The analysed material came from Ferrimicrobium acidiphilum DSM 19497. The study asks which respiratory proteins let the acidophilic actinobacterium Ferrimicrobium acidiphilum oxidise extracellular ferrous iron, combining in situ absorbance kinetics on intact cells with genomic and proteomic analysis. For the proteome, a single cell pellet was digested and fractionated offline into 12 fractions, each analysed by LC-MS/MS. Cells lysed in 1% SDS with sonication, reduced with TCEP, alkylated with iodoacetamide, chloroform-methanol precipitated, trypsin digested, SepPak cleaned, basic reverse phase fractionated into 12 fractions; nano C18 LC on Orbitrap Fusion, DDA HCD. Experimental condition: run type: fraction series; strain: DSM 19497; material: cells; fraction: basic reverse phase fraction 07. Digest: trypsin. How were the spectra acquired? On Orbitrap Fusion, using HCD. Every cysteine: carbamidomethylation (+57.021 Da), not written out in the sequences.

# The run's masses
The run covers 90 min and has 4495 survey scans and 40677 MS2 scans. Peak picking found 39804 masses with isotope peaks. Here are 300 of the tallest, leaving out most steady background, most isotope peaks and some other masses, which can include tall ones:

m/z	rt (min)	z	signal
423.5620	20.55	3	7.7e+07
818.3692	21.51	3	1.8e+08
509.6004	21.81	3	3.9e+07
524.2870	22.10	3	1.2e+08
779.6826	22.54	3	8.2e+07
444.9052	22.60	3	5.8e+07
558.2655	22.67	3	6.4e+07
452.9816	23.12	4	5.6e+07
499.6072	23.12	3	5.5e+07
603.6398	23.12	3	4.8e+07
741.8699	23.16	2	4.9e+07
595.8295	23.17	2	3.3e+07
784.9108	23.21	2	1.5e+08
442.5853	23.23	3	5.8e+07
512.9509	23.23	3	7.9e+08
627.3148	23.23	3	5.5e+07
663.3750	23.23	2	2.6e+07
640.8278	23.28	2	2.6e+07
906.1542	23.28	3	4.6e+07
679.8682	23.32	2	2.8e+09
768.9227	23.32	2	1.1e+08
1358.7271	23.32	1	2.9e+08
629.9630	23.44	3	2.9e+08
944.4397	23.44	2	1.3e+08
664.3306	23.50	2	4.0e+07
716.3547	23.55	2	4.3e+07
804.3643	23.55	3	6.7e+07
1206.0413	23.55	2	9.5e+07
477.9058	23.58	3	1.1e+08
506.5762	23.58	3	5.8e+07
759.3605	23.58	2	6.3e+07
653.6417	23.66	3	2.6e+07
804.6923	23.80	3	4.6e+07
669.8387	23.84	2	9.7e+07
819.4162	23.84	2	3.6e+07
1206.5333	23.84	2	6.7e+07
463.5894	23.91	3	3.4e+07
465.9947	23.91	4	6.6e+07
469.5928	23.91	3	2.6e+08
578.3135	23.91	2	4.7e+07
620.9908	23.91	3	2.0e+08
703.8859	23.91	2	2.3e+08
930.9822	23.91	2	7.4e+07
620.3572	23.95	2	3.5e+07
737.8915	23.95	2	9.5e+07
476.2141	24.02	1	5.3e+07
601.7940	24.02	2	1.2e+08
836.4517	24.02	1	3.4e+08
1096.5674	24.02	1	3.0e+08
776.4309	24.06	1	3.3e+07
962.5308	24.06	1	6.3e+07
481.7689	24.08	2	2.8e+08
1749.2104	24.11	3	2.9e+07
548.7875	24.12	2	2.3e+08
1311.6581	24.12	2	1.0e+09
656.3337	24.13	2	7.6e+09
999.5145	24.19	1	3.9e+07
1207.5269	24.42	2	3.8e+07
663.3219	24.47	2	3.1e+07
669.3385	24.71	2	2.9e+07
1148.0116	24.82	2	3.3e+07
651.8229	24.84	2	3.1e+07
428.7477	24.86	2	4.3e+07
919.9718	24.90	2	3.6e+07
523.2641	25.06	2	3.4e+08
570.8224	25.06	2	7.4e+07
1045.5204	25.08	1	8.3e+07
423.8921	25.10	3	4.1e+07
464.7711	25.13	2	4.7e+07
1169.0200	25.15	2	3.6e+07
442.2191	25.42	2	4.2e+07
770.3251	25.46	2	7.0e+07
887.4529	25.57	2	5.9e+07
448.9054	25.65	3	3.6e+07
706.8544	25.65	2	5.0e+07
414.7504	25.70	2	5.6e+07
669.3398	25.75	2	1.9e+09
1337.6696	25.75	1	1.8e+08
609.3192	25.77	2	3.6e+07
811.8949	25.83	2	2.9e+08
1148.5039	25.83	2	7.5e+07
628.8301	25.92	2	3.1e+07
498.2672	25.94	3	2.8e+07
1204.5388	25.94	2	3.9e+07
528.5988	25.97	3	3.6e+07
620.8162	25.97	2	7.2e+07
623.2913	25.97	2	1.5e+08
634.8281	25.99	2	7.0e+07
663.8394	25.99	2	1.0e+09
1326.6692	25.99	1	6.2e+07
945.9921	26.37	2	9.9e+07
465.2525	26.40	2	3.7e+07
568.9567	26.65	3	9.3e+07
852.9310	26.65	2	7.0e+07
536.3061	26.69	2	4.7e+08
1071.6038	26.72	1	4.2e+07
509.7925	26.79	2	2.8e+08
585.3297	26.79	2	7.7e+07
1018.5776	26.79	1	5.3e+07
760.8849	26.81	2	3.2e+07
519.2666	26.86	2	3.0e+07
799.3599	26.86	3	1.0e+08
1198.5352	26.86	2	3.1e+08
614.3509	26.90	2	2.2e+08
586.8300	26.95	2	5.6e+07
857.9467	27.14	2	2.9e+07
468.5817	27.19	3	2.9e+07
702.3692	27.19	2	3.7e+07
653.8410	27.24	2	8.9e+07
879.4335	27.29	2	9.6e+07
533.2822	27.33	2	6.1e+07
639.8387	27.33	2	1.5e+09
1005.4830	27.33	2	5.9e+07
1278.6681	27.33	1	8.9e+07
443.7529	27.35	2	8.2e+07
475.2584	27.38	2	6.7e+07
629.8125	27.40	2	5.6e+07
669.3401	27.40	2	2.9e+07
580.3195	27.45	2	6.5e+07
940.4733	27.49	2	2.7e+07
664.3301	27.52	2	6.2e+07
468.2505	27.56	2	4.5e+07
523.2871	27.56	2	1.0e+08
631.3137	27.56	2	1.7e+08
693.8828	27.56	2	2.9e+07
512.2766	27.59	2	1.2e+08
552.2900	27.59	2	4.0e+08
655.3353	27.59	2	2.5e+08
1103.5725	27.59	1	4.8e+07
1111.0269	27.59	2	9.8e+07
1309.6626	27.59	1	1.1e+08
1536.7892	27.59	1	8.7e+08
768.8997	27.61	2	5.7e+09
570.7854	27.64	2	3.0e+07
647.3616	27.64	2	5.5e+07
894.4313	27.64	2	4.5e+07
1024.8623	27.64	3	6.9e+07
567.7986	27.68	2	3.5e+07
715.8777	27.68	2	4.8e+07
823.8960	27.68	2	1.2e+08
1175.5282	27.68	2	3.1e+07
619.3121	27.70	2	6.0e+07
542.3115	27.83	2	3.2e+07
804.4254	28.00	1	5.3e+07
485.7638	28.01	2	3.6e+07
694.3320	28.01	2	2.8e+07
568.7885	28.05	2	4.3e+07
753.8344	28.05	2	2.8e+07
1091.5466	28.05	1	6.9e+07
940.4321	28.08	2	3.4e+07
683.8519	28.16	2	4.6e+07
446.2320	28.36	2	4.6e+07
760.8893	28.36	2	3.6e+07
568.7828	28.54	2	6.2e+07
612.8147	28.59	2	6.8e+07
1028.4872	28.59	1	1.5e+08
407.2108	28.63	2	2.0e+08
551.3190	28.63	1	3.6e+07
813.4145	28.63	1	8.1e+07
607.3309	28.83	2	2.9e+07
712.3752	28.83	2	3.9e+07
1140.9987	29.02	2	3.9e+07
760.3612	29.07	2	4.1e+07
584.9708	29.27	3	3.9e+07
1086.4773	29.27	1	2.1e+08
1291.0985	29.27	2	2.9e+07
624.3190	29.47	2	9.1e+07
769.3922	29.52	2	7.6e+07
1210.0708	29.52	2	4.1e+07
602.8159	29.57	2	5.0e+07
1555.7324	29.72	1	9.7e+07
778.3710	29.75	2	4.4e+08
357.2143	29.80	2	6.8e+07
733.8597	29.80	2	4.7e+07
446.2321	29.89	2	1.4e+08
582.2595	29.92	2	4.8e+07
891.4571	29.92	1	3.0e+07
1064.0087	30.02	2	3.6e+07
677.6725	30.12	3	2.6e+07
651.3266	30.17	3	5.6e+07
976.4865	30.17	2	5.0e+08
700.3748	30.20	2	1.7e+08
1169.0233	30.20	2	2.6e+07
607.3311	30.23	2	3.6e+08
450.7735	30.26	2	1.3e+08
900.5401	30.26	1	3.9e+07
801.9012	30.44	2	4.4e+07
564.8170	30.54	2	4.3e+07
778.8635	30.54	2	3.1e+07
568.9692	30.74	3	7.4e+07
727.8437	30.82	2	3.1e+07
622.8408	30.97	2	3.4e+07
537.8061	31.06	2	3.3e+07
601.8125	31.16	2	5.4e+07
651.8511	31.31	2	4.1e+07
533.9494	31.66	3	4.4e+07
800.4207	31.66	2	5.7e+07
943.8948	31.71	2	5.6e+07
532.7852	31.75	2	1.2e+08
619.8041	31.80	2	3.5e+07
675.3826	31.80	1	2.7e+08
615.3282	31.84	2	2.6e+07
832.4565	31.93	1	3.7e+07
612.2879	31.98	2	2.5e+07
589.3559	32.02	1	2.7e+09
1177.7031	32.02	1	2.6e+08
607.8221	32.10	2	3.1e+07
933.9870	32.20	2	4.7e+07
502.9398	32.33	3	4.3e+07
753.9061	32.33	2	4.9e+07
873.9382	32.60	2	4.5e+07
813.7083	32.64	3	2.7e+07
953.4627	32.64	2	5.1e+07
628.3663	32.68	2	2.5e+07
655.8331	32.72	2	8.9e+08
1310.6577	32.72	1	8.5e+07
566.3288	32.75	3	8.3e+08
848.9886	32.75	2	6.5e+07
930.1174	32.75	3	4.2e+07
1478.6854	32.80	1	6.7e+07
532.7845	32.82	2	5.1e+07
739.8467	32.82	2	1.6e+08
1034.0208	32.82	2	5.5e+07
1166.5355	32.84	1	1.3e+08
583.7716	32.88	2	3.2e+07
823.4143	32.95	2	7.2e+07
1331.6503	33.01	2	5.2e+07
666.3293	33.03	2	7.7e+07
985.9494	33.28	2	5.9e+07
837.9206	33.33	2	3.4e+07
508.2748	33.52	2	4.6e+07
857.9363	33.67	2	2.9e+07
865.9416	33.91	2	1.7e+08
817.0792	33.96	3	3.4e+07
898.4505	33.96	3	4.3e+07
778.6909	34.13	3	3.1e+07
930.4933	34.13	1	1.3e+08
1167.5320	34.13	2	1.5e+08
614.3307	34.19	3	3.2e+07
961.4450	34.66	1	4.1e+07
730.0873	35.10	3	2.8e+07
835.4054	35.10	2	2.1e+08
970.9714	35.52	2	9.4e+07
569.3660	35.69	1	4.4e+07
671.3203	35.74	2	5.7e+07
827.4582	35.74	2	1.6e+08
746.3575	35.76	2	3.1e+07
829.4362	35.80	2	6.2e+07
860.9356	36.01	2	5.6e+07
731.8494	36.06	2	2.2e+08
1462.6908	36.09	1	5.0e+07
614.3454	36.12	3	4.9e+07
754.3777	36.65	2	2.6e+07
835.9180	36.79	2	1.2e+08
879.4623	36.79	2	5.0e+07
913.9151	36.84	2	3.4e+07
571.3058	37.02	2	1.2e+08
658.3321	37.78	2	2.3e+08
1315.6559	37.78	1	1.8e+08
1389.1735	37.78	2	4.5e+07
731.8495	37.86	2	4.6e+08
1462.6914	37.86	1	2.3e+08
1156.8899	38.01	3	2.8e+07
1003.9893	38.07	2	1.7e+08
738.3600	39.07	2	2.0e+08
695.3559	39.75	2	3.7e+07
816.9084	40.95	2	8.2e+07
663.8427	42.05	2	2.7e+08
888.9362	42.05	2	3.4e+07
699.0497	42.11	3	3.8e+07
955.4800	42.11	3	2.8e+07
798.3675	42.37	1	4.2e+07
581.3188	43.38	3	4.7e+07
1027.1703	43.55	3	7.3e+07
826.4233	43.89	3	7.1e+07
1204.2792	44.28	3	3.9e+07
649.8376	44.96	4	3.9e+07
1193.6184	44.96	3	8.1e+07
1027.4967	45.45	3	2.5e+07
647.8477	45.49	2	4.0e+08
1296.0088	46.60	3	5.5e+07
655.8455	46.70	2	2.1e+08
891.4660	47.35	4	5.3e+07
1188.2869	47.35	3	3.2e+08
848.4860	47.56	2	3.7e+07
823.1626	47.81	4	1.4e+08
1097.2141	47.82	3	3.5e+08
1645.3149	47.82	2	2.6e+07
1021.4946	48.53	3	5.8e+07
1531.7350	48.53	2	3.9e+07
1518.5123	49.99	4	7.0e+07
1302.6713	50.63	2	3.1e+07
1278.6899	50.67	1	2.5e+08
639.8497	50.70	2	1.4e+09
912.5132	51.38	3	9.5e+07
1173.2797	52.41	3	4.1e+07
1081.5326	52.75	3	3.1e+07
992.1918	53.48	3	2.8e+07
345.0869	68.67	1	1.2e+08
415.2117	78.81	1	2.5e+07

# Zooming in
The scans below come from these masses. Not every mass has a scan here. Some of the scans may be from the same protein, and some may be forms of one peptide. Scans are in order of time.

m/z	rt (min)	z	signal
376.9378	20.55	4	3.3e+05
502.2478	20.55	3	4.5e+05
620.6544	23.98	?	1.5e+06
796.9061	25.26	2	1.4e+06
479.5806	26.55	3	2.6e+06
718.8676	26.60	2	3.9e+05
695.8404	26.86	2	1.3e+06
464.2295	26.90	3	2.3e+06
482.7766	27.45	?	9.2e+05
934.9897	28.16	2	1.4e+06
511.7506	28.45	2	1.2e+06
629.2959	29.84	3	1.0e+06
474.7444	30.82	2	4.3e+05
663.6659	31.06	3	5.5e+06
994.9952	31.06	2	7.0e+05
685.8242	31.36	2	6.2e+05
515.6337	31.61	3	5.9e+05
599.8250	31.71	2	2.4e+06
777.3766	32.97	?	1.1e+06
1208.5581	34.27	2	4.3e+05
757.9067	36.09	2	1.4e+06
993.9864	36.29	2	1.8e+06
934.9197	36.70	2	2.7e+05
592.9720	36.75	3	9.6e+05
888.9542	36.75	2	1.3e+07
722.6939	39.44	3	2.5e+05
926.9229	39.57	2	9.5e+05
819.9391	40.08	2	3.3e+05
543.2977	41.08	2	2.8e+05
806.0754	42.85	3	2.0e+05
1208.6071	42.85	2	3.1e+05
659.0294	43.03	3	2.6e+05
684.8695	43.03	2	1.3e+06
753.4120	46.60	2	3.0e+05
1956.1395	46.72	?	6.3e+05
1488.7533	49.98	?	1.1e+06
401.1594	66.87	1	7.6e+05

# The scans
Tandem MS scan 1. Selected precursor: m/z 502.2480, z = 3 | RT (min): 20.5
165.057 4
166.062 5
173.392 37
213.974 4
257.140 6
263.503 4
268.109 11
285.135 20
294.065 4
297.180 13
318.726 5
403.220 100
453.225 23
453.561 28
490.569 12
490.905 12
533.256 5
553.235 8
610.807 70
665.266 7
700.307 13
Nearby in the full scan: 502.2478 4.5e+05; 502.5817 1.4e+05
Peak labels: {"257.14": "a2", "285.14": "b2", "297.18": "y4(2+)", "403.22": "y6(2+)", "453.23": "y12(3+)", "453.56": "y12(3+) M+1", "610.81": "y11(2+)", "700.31": "b7"}
Peptide call: FHGVSGDPDYVRR - 85%

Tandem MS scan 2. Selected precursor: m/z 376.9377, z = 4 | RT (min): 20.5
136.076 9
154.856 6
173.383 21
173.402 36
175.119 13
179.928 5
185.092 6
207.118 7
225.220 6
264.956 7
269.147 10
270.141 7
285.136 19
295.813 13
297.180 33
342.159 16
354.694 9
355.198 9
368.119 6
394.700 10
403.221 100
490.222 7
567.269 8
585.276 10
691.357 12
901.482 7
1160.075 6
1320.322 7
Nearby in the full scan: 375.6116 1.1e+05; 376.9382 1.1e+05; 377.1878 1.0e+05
Same neutral mass as scan 1, in a different charge state and at about the same time. Shared peaks include scan 1's b2, y4(2+) and y6(2+).
Peak labels: {"136.08": "Imm-Y", "175.12": "y1", "269.15": "y6(3+)", "285.14": "b2", "297.18": "y4(2+)", "342.16": "b3", "354.69": "y5(2+)", "394.70": "y6-NH3(2+)", "403.22": "y6(2+)", "567.27": "b6-H2O", "585.28": "b6", "691.36": "y5-NH3"}
Peptide call: FHGVSGDPDYVRR - 99%

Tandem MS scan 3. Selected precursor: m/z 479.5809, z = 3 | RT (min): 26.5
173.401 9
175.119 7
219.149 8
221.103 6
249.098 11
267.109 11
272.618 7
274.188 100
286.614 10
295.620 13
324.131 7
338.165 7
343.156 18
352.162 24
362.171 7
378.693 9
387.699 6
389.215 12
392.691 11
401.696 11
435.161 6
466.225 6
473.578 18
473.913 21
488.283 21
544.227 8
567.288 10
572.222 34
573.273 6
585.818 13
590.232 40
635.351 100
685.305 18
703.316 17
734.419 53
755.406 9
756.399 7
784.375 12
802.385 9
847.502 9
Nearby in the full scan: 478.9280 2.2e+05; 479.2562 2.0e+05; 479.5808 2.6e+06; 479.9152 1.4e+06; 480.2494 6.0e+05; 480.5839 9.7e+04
Peak labels: {"175.12": "y1", "249.10": "b2-H2O", "267.11": "b2", "274.19": "y2", "286.61": "b5-H2O(2+)", "295.62": "b5(2+)", "324.13": "b3", "343.16": "b6-H2O(2+)", "352.16": "b6(2+)", "362.17": "FVD internal", "389.22": "y3", "392.69": "b7-H2O(2+)", "401.70": "b7(2+)", "435.16": "b4-H2O", "466.23": "b8-H2O(2+)", "473.58": "precursor-H2O(3+)", "473.91": "precursor-H2O(3+) M+1", "488.28": "y4", "572.22": "b5-H2O", "573.27": "b10-H2O(2+)", "585.82": "y10(2+)", "590.23": "b5", "635.35": "y5", "685.31": "b6-H2O", "703.32": "b6", "734.42": "y6", "784.38": "b7-H2O", "802.39": "b7", "847.50": "y7"}
Peptide call: EHGEHLVFVDVR - 99%

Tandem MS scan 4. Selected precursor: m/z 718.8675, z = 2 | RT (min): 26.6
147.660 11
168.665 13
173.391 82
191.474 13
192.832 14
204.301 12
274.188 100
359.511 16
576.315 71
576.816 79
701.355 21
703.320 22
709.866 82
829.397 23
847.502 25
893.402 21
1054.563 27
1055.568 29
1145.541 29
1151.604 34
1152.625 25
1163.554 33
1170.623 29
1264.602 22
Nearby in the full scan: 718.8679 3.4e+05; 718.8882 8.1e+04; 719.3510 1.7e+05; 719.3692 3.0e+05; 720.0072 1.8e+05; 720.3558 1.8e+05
The same neutral mass as scan 3, at another charge and at about the same time. The peaks in common include that scan's b6, y2 and y7.
Peak labels: {"274.19": "y2", "576.82": "y10-H2O(2+)", "703.32": "b6", "709.87": "precursor-H2O(2+)", "847.50": "y7", "1145.54": "b10-H2O", "1152.63": "y10-H2O", "1163.55": "b10", "1170.62": "y10"}
Peptide call: EHGEHLVFVDVR - 90%

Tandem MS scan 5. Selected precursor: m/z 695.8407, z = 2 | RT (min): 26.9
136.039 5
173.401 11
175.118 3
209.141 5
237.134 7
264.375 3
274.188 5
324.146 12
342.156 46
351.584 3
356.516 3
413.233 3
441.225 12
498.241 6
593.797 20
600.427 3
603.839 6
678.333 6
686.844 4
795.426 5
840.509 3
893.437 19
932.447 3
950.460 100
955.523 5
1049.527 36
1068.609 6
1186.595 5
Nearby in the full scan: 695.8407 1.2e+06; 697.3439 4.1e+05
Peak labels: {"175.12": "y1", "209.14": "HV-CO internal", "237.13": "HV internal", "274.19": "y2", "324.15": "b3-H2O", "342.16": "b3", "413.23": "a4", "441.23": "b4", "498.24": "b5", "593.80": "y10(2+)", "893.44": "y7", "932.45": "y8-H2O", "950.46": "y8", "1049.53": "y9", "1186.60": "y10"}
Peptide call: GFHVGPYQ[+0.9840]TEVR - 90%

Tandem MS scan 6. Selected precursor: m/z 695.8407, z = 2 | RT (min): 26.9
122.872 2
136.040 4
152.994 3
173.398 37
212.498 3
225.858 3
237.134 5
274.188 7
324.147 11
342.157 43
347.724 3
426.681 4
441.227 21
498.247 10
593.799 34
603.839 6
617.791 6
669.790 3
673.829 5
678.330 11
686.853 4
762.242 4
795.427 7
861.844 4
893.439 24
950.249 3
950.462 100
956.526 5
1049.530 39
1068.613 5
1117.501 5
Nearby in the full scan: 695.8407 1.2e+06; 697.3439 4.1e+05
The same precursor as scan 5 and at about the same time. The peaks in common include that scan's b3, b4, b5, y2, y7, y8, y9 and y10(2+).
Peak labels: {"237.13": "HV internal", "274.19": "y2", "324.15": "b3-H2O", "342.16": "b3", "441.23": "b4", "498.25": "b5", "593.80": "y10(2+)", "893.44": "y7", "950.46": "y8", "1049.53": "y9", "1117.50": "b10"}
Peptide call: GFHVGPYQ[+0.9840]TEVR - 80%

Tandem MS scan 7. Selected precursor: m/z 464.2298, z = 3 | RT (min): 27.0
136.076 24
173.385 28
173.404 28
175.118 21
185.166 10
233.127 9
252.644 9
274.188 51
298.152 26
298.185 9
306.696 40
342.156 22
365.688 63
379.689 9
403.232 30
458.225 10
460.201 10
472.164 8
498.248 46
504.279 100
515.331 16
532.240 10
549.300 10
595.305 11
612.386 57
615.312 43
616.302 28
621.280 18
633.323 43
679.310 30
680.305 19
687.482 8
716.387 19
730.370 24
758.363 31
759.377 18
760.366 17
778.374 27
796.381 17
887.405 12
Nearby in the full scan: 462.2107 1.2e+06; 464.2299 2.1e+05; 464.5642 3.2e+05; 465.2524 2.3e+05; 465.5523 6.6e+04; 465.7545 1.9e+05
Same neutral mass as scan 5, in a different charge state and at about the same time. Shared peaks include that scan's b3, b5, y1 and y2.
Peak labels: {"136.08": "Imm-Y", "175.12": "y1", "252.64": "y4(2+)", "274.19": "y2", "298.15": "b6(2+)", "342.16": "b3", "379.69": "b7(2+)", "403.23": "y3", "458.23": "precursor-H2O(3+)", "498.25": "b5", "504.28": "y4", "595.31": "b6", "615.31": "y5-H2O", "616.30": "y5-NH3", "633.32": "y5", "730.37": "a7", "758.36": "b7", "778.37": "y6-H2O", "796.38": "y6", "887.41": "b8"}
Peptide call: GFHVGPYQ[+0.9840]TEVR - 99%

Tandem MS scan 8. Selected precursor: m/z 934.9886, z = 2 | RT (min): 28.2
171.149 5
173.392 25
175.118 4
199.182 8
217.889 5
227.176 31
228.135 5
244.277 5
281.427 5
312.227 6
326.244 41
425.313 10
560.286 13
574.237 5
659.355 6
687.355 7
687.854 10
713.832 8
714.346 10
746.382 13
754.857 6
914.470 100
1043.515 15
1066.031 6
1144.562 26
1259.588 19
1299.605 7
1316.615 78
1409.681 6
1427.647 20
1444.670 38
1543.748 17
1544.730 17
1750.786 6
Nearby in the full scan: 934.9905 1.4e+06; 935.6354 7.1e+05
Peak labels: {"175.12": "y1", "199.18": "a2", "227.18": "b2", "228.14": "VQ internal", "312.23": "LVV internal", "326.24": "b3", "425.31": "b4", "560.29": "y4", "659.36": "y5", "713.83": "y13-H2O(2+)", "746.38": "y6", "914.47": "y8", "1043.52": "y9", "1144.56": "y10", "1259.59": "y11", "1316.62": "y12", "1427.65": "y13-NH3", "1444.67": "y13", "1543.75": "y14"}
Peptide call: LLVVQGDTEPASVEQQR - 99%

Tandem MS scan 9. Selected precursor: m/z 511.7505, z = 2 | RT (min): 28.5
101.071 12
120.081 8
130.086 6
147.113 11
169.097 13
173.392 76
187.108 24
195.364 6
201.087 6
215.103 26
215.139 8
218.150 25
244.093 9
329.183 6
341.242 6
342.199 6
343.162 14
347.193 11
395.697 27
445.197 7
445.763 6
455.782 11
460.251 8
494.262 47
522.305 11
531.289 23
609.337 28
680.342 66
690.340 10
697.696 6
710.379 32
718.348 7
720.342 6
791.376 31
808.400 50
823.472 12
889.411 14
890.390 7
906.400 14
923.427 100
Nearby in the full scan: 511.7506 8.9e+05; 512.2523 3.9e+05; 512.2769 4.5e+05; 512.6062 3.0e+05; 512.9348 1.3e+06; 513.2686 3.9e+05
Peak labels: {"101.07": "Imm-Q", "120.08": "Imm-F", "130.09": "y1-NH3", "147.11": "y1", "187.11": "a2", "201.09": "EA internal", "215.10": "b2", "218.15": "y2", "244.09": "DQ internal", "329.18": "y3-H2O", "343.16": "b3", "347.19": "y3", "395.70": "y6-H2O(2+)", "494.26": "y4", "680.34": "y5", "791.38": "y6-NH3", "808.40": "y6", "906.40": "y7-NH3", "923.43": "y7"}
Peptide call: VDQWFEAK - 99%

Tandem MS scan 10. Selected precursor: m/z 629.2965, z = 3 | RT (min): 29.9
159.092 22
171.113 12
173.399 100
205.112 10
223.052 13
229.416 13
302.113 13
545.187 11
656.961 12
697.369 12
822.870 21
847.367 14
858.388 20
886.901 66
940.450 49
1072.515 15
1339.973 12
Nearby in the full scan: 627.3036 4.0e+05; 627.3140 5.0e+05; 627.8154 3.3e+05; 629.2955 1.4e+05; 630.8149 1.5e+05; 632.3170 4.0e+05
Peak labels: {"171.11": "b2", "822.87": "y14(2+)", "847.37": "b16-H2O(2+)", "858.39": "y15(2+)", "886.90": "y16(2+)"}
Peptide call: LGAGEDVDFKQYEAGMR - 60%

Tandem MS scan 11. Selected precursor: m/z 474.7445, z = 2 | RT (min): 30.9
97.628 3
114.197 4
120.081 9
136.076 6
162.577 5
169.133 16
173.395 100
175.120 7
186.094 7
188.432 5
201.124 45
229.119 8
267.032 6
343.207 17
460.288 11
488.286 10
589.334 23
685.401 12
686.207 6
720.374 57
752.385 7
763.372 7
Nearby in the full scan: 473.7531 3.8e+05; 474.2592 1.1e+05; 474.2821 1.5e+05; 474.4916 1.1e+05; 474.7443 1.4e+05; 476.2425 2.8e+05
Peak labels: {"175.12": "y1", "201.12": "a2", "229.12": "b2", "460.29": "y4", "589.33": "y5", "720.37": "y6"}
Peptide call: DIMELATR - 98%

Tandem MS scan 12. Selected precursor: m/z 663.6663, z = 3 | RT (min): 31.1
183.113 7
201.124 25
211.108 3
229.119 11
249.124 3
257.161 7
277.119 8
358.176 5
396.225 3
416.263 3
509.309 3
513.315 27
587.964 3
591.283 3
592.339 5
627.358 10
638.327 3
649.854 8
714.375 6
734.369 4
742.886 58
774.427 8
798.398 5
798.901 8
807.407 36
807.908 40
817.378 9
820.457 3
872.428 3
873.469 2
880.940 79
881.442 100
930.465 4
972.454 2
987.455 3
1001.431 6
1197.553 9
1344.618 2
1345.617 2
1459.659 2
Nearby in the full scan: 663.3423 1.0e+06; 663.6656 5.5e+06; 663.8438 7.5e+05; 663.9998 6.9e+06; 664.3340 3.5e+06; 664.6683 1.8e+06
Peak labels: {"201.12": "a2", "211.11": "b2-H2O", "229.12": "b2", "249.12": "FE-CO internal", "257.16": "y5(2+)", "277.12": "FE internal", "358.18": "b3-H2O", "396.23": "NPAI internal", "416.26": "y4", "513.32": "y5", "592.34": "y11(2+)", "627.36": "y6", "649.85": "y12(2+)", "714.38": "y13(2+)", "734.37": "y14-NH3(2+)", "742.89": "y14(2+)", "774.43": "y7", "798.40": "y15-H2O(2+)", "798.90": "y15-NH3(2+)", "807.41": "y15(2+)", "807.91": "y15(2+) M+1", "872.43": "y16-NH3(2+)", "880.94": "y16(2+)", "881.44": "y16(2+) M+1", "1001.43": "b9-H2O", "1197.55": "b11-H2O", "1344.62": "b12-H2O", "1345.62": "b12-NH3", "1459.66": "b13-NH3"}
Peptide call: EVFEGEDRGPVFNPAIGR - 99%

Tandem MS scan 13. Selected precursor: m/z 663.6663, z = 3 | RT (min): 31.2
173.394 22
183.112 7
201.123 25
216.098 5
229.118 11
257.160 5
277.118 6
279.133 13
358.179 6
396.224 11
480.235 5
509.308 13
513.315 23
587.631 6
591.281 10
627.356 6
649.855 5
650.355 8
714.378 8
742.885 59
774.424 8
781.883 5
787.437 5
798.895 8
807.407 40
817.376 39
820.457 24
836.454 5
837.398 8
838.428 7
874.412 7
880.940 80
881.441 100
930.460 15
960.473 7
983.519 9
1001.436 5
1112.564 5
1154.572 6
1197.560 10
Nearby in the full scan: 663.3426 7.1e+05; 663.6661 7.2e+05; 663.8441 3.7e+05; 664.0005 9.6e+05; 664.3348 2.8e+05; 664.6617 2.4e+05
Same precursor as scan 12 and at about the same time. Shared peaks include that scan's y5(2+), y6, y7, y12(2+), y13(2+), y14(2+), y15(2+) and y16(2+).
Peak labels: {"201.12": "a2", "229.12": "b2", "257.16": "y5(2+)", "277.12": "FE internal", "358.18": "b3-H2O", "396.22": "NPAI internal", "513.32": "y5", "587.63": "y16(3+)", "627.36": "y6", "649.86": "y12(2+)", "650.36": "y12(2+) M+1", "714.38": "y13(2+)", "742.89": "y14(2+)", "774.42": "y7", "798.90": "y15-NH3(2+)", "807.41": "y15(2+)", "880.94": "y16(2+)", "881.44": "y16(2+) M+1", "930.46": "y17(2+)", "1001.44": "b9-H2O", "1197.56": "b11-H2O"}
Peptide call: EVFEGEDRGPVFNPAIGR - 99%

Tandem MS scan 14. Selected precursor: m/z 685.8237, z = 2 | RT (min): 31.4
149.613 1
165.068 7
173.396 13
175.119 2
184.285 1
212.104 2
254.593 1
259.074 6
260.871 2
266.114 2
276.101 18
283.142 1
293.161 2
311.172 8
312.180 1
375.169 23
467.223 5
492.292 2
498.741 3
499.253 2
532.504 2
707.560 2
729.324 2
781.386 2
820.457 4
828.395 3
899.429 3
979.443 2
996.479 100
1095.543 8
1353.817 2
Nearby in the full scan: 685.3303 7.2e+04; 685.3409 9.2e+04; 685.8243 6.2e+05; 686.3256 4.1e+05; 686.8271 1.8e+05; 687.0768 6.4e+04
Peak labels: {"175.12": "y1", "212.10": "b2-CH4SO", "259.07": "b2-NH3", "276.10": "b2", "311.17": "b3-CH4SO", "375.17": "b3", "467.22": "y3", "498.74": "y8(2+)", "729.32": "y5", "828.40": "y6", "899.43": "y7", "979.44": "y8-NH3", "996.48": "y8", "1095.54": "y9"}
Peptide call: M[+15.9949]QVPAVFDYER - 99%

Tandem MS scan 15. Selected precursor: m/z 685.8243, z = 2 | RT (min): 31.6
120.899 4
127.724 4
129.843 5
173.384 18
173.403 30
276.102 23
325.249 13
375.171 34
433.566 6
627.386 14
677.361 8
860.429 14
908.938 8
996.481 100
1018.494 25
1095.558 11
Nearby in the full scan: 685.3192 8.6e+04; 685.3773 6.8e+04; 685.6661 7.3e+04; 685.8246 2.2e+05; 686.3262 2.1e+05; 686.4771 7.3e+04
Same precursor as scan 14 and at about the same time. Recurring here: scan 14's b2, b3, y8 and y9.
Peak labels: {"276.10": "b2", "375.17": "b3", "996.48": "y8", "1095.56": "y9"}
Peptide call: M[+15.9949]QVPAVFDYER - 60%

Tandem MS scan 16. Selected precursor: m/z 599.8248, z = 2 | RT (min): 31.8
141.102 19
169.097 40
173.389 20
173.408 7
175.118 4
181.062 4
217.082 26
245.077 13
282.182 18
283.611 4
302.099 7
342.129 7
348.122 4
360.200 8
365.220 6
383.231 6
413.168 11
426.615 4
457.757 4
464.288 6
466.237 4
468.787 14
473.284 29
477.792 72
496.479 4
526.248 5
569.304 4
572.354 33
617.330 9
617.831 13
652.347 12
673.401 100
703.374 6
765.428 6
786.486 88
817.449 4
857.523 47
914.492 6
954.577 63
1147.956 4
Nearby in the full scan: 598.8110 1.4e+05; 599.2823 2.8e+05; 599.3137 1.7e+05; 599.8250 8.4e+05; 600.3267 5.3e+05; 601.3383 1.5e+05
Peak labels: {"141.10": "PA-CO internal", "169.10": "PA internal", "175.12": "y1", "217.08": "a2", "245.08": "b2", "282.18": "PAL internal", "342.13": "b3", "360.20": "y3", "383.23": "PALT internal", "413.17": "b4", "468.79": "y9-H2O(2+)", "473.28": "y4", "477.79": "y9(2+)", "526.25": "b5", "572.35": "y5", "673.40": "y6", "786.49": "y7", "857.52": "y8", "954.58": "y9"}
Peptide call: DEPALTVLNAR - 99%

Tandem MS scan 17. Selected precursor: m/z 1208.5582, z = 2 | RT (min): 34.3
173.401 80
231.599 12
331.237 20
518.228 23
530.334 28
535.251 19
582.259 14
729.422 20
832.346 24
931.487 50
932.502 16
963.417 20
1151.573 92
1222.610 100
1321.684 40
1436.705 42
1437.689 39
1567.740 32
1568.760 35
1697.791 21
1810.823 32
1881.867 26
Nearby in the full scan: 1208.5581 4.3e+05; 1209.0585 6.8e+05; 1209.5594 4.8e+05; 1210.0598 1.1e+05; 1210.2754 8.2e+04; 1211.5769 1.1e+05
Peak labels: {"331.24": "y3", "518.23": "b5-NH3", "530.33": "y5", "535.25": "b5", "729.42": "y7", "832.35": "b8-NH3", "931.49": "y9", "1151.57": "y11", "1222.61": "y12", "1321.68": "y13", "1436.71": "y14", "1567.74": "y15", "1810.82": "y17", "1881.87": "y18"}
Peptide call: SYGNLANEMDVAGYSDAQAQAIK - 99%

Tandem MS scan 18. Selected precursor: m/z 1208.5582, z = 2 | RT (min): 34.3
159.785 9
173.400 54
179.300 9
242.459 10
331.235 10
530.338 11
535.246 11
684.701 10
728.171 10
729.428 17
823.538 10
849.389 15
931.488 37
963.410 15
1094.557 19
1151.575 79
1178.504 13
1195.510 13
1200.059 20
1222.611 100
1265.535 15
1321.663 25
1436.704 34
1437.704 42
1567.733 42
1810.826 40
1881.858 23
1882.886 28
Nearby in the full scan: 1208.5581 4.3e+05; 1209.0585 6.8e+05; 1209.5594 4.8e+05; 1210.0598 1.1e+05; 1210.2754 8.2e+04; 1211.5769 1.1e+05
The same precursor as scan 17 and at about the same time. Recurring here: that scan's y9, y11, y12, y13, y14, y15, y17 and y18.
Peak labels: {"331.24": "y3", "530.34": "y5", "535.25": "b5", "729.43": "y7", "849.39": "b8", "931.49": "y9", "1094.56": "y10", "1151.58": "y11", "1200.06": "precursor-NH3(2+)", "1222.61": "y12", "1265.54": "b12", "1321.66": "y13", "1436.70": "y14", "1437.70": "y14 M+1", "1567.73": "y15", "1810.83": "y17", "1881.86": "y18"}
Peptide call: SYGNLANEMDVAGYSDAQAQAIK - 99%

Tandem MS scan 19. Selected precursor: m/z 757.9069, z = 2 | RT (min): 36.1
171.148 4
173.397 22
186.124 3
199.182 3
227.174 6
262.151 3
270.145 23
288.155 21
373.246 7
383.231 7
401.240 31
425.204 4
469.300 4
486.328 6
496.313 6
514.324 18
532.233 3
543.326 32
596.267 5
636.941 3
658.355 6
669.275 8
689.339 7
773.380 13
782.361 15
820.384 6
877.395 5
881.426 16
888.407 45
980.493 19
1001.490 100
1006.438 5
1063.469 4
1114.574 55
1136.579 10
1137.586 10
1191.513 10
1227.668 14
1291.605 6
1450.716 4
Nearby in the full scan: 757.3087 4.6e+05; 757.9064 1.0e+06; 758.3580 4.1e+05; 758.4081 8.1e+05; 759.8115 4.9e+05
Peak labels: {"199.18": "IL-CO internal", "227.17": "IL internal", "262.15": "y2", "270.15": "b3-H2O", "288.16": "b3", "373.25": "a4", "383.23": "b4-H2O", "401.24": "b4", "486.33": "a5", "496.31": "b5-H2O", "514.32": "b5", "543.33": "y5", "658.36": "y6", "773.38": "y7", "888.41": "y8", "1001.49": "y9", "1114.57": "y10", "1227.67": "y11"}
Peptide call: SSILIIDDDPALSR - 99%

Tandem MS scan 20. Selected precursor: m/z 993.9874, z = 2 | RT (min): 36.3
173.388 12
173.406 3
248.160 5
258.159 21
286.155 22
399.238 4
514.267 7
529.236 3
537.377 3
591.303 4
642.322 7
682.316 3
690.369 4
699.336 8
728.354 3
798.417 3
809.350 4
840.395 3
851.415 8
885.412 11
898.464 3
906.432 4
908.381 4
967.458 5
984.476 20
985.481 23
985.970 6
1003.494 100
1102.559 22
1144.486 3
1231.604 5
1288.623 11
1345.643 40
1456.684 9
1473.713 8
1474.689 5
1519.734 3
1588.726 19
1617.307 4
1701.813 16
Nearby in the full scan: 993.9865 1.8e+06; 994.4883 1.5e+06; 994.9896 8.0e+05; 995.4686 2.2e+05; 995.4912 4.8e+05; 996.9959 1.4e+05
Peak labels: {"248.16": "y2", "258.16": "a2", "286.16": "b2", "399.24": "b3", "514.27": "b4", "591.30": "y5", "642.32": "b5", "682.32": "b6-NH3", "690.37": "y6", "699.34": "b6", "728.35": "y14-H2O(2+)", "851.42": "y16(2+)", "885.41": "b8", "906.43": "y8", "967.46": "b9-NH3", "984.48": "b9", "985.48": "precursor-NH3(2+)", "1003.49": "y9", "1102.56": "y10", "1231.60": "y11", "1288.62": "y12", "1345.64": "y13", "1456.68": "y14-NH3", "1473.71": "y14", "1588.73": "y15", "1701.81": "y16"}
Peptide call: WVLDQGGEVPSEVDDITK - 99%

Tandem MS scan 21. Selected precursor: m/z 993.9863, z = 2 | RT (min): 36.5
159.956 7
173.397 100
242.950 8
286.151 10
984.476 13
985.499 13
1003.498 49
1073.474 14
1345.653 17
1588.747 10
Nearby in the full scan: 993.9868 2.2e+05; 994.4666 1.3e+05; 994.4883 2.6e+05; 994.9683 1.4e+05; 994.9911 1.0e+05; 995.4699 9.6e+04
Same precursor as scan 20 and at about the same time. Shared peaks include that scan's b2, b9, y9, y13 and y15.
Peak labels: {"286.15": "b2", "984.48": "b9", "985.50": "y9-H2O", "1003.50": "y9", "1345.65": "y13", "1588.75": "y15"}
Peptide call: WVLDQGGEVPSEVDDITK - 60%

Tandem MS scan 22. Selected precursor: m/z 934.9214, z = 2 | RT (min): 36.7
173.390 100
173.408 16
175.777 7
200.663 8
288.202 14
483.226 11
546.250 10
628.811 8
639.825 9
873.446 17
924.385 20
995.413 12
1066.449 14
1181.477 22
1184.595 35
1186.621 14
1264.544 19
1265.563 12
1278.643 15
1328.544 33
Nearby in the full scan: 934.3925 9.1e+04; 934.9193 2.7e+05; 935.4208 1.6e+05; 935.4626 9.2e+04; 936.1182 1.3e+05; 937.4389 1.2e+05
Peak labels: {"288.20": "y2", "995.41": "y9", "1066.45": "y10", "1181.48": "y11", "1264.54": "y12-CH4SO", "1328.54": "y12"}
Peptide call: ELANIFDAADGSDM[+15.9949]DIR - 90%

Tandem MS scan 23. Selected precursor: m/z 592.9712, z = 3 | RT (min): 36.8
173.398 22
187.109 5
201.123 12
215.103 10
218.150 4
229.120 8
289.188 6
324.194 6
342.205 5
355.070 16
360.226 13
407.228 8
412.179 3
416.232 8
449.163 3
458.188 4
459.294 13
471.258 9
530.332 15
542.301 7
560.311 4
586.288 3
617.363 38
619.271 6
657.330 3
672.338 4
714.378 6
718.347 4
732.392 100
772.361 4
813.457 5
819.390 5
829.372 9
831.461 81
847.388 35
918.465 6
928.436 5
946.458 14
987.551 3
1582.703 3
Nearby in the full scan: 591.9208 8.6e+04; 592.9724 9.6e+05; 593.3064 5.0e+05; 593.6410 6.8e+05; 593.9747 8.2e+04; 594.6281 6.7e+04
Peak labels: {"187.11": "VD-CO internal", "201.12": "a2", "215.10": "VD internal", "218.15": "y2", "229.12": "b2", "289.19": "y3", "324.19": "b3-H2O", "342.21": "b3", "360.23": "y4", "407.23": "y9-H2O(2+)", "416.23": "y9(2+)", "459.29": "y5", "471.26": "b4-H2O", "530.33": "y6", "542.30": "b5-H2O", "560.31": "b5", "617.36": "y7", "657.33": "b6-H2O", "714.38": "y8-H2O", "732.39": "y8", "772.36": "b7-H2O", "813.46": "y9-H2O", "819.39": "a8", "829.37": "b8-H2O", "831.46": "y9", "847.39": "b8", "918.47": "a9", "928.44": "b9-H2O", "946.46": "b9", "987.55": "y11"}
Peptide call: EVLFADDGVVDSAVAAAK - 99%

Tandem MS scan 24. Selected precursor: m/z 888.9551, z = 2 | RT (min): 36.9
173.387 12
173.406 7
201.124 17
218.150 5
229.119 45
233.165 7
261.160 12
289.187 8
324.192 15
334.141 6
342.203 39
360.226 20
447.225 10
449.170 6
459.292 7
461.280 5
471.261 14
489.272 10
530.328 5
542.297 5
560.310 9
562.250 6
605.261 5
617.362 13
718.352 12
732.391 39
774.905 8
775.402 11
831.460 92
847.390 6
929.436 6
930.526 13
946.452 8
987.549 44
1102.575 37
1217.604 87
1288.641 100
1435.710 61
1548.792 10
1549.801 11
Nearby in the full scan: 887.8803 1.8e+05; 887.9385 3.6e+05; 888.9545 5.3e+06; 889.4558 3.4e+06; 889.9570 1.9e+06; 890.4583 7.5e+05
The same neutral mass as scan 23, in a different charge state and at about the same time. Shared peaks include scan 23's y3, y4, y5, y6, y7, y8, y9 and y11.
Peak labels: {"201.12": "a2", "218.15": "y2", "229.12": "b2", "233.17": "LF-CO internal", "261.16": "LF internal", "289.19": "y3", "324.19": "b3-H2O", "334.14": "FAD internal", "342.20": "b3", "360.23": "y4", "447.23": "LFAD internal", "449.17": "FADD internal", "459.29": "y5", "461.28": "a4", "471.26": "b4-H2O", "489.27": "b4", "530.33": "y6", "542.30": "b5-H2O", "560.31": "b5", "617.36": "y7", "718.35": "y15(2+)", "732.39": "y8", "774.91": "y16(2+)", "775.40": "y16(2+) M+1", "831.46": "y9", "847.39": "b8", "930.53": "y10", "946.45": "b9", "987.55": "y11", "1102.58": "y12", "1217.60": "y13", "1288.64": "y14", "1435.71": "y15", "1548.79": "y16", "1549.80": "y16 M+1"}
Peptide call: EVLFADDGVVDSAVAAAK - 99%

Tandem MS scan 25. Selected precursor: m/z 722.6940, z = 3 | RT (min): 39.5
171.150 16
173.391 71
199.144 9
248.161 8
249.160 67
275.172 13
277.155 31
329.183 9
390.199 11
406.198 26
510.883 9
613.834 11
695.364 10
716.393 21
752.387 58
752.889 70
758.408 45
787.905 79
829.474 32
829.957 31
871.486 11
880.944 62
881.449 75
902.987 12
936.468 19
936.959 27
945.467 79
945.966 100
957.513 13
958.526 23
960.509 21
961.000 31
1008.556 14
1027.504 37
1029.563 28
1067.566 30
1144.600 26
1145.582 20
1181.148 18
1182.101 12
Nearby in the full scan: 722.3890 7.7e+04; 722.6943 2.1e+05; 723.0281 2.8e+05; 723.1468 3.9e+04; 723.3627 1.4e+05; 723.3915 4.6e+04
Peak labels: no assignments
Peptide call: unidentified

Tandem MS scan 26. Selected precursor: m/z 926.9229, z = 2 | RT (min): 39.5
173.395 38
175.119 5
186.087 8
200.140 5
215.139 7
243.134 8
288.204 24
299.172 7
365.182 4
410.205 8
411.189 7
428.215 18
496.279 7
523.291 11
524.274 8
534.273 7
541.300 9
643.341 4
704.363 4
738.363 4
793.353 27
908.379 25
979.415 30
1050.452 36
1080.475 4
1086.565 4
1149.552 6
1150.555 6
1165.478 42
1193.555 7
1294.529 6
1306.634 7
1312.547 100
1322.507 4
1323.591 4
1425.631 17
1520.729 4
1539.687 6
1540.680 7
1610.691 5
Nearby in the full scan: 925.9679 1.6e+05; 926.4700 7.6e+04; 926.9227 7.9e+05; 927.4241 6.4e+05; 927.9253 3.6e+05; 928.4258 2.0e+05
Against scan 22, this peptide measures about 16.00 Da lighter. The peaks in common include that scan's y2. Moved by the same mass: scan 22's y9 to 979.42, y10 to 1050.45, y11 to 1165.48, y12 to 1312.55.
Peak labels: {"175.12": "y1", "186.09": "AN internal", "215.14": "a2", "243.13": "b2", "288.20": "y2", "299.17": "LAN internal", "410.21": "b4-H2O", "411.19": "b4-NH3", "428.22": "b4", "523.29": "b5-H2O", "524.27": "b5-NH3", "534.27": "y4", "541.30": "b5", "793.35": "y7", "908.38": "y8", "979.42": "y9", "1050.45": "y10", "1165.48": "y11", "1294.53": "y12-H2O", "1312.55": "y12", "1425.63": "y13", "1539.69": "y14", "1540.68": "y14 M+1"}
Peptide call: ELANIFDAADGSDMDIR - 99%

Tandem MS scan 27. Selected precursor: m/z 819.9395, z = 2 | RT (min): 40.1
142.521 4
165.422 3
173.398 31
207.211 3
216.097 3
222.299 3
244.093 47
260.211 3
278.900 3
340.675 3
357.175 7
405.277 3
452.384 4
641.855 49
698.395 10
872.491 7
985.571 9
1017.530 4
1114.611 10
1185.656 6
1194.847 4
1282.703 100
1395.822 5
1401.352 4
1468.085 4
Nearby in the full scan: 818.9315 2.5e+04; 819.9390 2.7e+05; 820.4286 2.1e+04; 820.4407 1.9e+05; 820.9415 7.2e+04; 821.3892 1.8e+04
Peak labels: {"216.10": "a2", "244.09": "b2", "357.18": "b3", "641.86": "y11(2+)", "698.40": "y12(2+)", "872.49": "y7", "985.57": "y8", "1114.61": "y9", "1185.66": "y10", "1282.70": "y11"}
Peptide call: DQIPAELDQDLLLR - 90%

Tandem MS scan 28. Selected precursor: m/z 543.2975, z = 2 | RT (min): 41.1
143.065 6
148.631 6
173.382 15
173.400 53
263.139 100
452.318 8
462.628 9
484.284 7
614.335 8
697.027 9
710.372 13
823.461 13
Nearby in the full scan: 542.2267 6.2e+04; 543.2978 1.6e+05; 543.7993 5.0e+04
Peak labels: {"263.14": "y2", "484.28": "b5", "710.37": "b7", "823.46": "b8"}
Peptide call: VLAEAEPIPF - 75%

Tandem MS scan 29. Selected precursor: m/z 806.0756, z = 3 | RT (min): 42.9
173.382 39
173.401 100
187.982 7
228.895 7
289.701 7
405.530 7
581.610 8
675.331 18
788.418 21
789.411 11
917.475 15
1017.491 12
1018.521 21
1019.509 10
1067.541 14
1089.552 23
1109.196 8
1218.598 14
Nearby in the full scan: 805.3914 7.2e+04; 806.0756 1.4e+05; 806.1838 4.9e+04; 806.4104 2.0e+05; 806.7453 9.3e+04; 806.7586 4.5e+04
Peak labels: {"675.33": "y5", "788.42": "y6", "917.48": "y7", "1018.52": "y8", "1067.54": "b11-H2O", "1089.55": "y9", "1218.60": "y10"}
Peptide call: LAENAASVEISLEATELEEIER - 90%

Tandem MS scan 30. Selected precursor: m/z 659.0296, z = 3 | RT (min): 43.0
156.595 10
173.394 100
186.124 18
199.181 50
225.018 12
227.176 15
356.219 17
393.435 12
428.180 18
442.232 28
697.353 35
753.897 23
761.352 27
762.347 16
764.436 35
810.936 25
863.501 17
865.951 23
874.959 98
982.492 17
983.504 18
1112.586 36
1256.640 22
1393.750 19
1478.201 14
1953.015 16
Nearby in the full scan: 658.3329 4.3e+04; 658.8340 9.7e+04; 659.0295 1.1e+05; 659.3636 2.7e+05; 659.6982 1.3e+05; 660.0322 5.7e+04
Peak labels: {"199.18": "a2", "227.18": "b2", "356.22": "b3", "697.35": "y12(2+)", "753.90": "y13(2+)", "764.44": "y7", "863.50": "y8", "865.95": "y15-H2O(2+)", "874.96": "y15(2+)", "1112.59": "b9", "1256.64": "y11"}
Peptide call: LLEIIHDFMVFDAGVKK - 90%

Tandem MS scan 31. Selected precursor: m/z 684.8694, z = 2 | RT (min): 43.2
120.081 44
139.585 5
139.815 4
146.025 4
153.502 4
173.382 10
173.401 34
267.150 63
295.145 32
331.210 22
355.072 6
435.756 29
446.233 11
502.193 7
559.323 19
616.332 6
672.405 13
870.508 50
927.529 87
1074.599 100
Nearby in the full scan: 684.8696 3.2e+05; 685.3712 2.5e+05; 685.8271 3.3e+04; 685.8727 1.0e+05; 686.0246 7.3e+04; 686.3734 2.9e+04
Peak labels: {"120.08": "Imm-F", "267.15": "a2", "295.15": "b2", "331.21": "y3", "435.76": "y8(2+)", "446.23": "y4", "559.32": "y5", "672.41": "y6", "870.51": "y8", "927.53": "y9", "1074.60": "y10"}
Peptide call: FFFGPTLIDGVR - 99%

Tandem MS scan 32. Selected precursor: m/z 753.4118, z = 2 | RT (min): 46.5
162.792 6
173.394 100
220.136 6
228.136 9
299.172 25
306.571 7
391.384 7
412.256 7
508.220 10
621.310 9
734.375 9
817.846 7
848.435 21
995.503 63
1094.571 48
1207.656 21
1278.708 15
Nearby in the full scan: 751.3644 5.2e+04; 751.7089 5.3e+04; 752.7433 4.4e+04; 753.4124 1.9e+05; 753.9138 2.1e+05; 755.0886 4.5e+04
Peak labels: {"228.14": "b2", "299.17": "b3", "412.26": "b4", "508.22": "y4", "621.31": "y5", "848.44": "y7", "995.50": "y8", "1094.57": "y9", "1207.66": "y10", "1278.71": "y11"}
Peptide call: LNALVFNLLDMSR - 99%

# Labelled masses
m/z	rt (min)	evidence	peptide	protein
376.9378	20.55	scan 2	FHGVSGDPDYVRR	yhdN3
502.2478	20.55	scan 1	FHGVSGDPDYVRR	yhdN3
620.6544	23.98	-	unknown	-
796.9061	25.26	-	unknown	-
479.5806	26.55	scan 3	EHGEHLVFVDVR	aspS
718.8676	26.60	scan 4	EHGEHLVFVDVR	aspS
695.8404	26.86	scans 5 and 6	GFHVGPYQ[+0.9840]TEVR	cutM2
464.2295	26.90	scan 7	GFHVGPYQ[+0.9840]TEVR	cutM2
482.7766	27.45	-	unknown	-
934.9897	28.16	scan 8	LLVVQGDTEPASVEQQR	boxB
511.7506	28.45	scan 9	VDQWFEAK	hsdR
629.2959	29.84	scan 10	LGAGEDVDFKQYEAGMR (uncertain)	hsdR, if the peptide is right
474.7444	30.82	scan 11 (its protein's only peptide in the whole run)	DIMELATR	Nucleotidyltransferase domain protein (A0A0D8FR78) (rests on one peptide)
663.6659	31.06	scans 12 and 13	EVFEGEDRGPVFNPAIGR	bauC
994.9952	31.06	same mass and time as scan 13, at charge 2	EVFEGEDRGPVFNPAIGR	bauC
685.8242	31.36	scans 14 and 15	M[+15.9949]QVPAVFDYER	cutM2
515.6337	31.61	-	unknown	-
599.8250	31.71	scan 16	DEPALTVLNAR	boxB
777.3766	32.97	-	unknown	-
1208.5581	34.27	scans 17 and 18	SYGNLANEMDVAGYSDAQAQAIK	hsdR
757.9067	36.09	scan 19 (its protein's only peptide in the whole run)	SSILIIDDDPALSR	kdpE2 (rests on one peptide)
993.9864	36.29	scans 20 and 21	WVLDQGGEVPSEVDDITK	kdpB2
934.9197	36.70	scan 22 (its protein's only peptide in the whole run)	ELANIFDAADGSDM[+15.9949]DIR	Putative FAD-linked oxidoreductase (A0A0D8FSD0) (rests on one peptide)
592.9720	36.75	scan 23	EVLFADDGVVDSAVAAAK	bauC
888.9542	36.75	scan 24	EVLFADDGVVDSAVAAAK	bauC
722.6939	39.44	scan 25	unknown	-
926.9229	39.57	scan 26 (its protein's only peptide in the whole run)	ELANIFDAADGSDMDIR	Putative FAD-linked oxidoreductase (A0A0D8FSD0) (rests on one peptide)
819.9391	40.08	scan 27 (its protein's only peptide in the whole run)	DQIPAELDQDLLLR	recD2 (rests on one peptide)
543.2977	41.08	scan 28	VLAEAEPIPF (uncertain)	aspS, if the peptide is right
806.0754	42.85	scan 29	LAENAASVEISLEATELEEIER	yhdN3
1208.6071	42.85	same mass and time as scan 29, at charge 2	LAENAASVEISLEATELEEIER	yhdN3
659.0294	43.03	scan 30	LLEIIHDFMVFDAGVKK	hsdR
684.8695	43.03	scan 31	FFFGPTLIDGVR	bauC
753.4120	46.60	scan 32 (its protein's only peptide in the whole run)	LNALVFNLLDMSR	kdpD1 (rests on one peptide)
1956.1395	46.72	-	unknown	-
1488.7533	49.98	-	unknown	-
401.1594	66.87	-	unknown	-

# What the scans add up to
- Scans 1, 2 and 29: 2 peptides of General stress protein 69 (yhdN3, A0A0D8FR33). These scans cover residues 92-104 and 285-306 of its 326 residues.
- Scans 5, 7 and 14: 2 peptides of Carbon monoxide dehydrogenase medium chain (cutM2, A0A0D8FV11). These scans cover residues 1-11 and 152-163 of its 291 residues. Scans 6 and 15 may belong here too.
- Scans 8 and 16: 2 peptides of Benzoyl-CoA oxygenase component B (boxB, A0A0D8FYF5). These scans cover residues 114-130 and 354-364 of its 480 residues.
- Scans 9, 17, 18 and 30: 3 peptides of Type I restriction enzyme endonuclease subunit (hsdR, A0A0D8FU28). These scans cover residues 231-247, 472-479 and 782-804 of its 1028 residues. Scan 10 may belong here too.
- Scans 12, 13, 23, 24 and 31: 3 peptides of methylmalonate-semialdehyde dehydrogenase (CoA acylating) (bauC, A0A0D8FXH6). These scans cover residues 14-31, 35-52 and 362-373 of its 497 residues.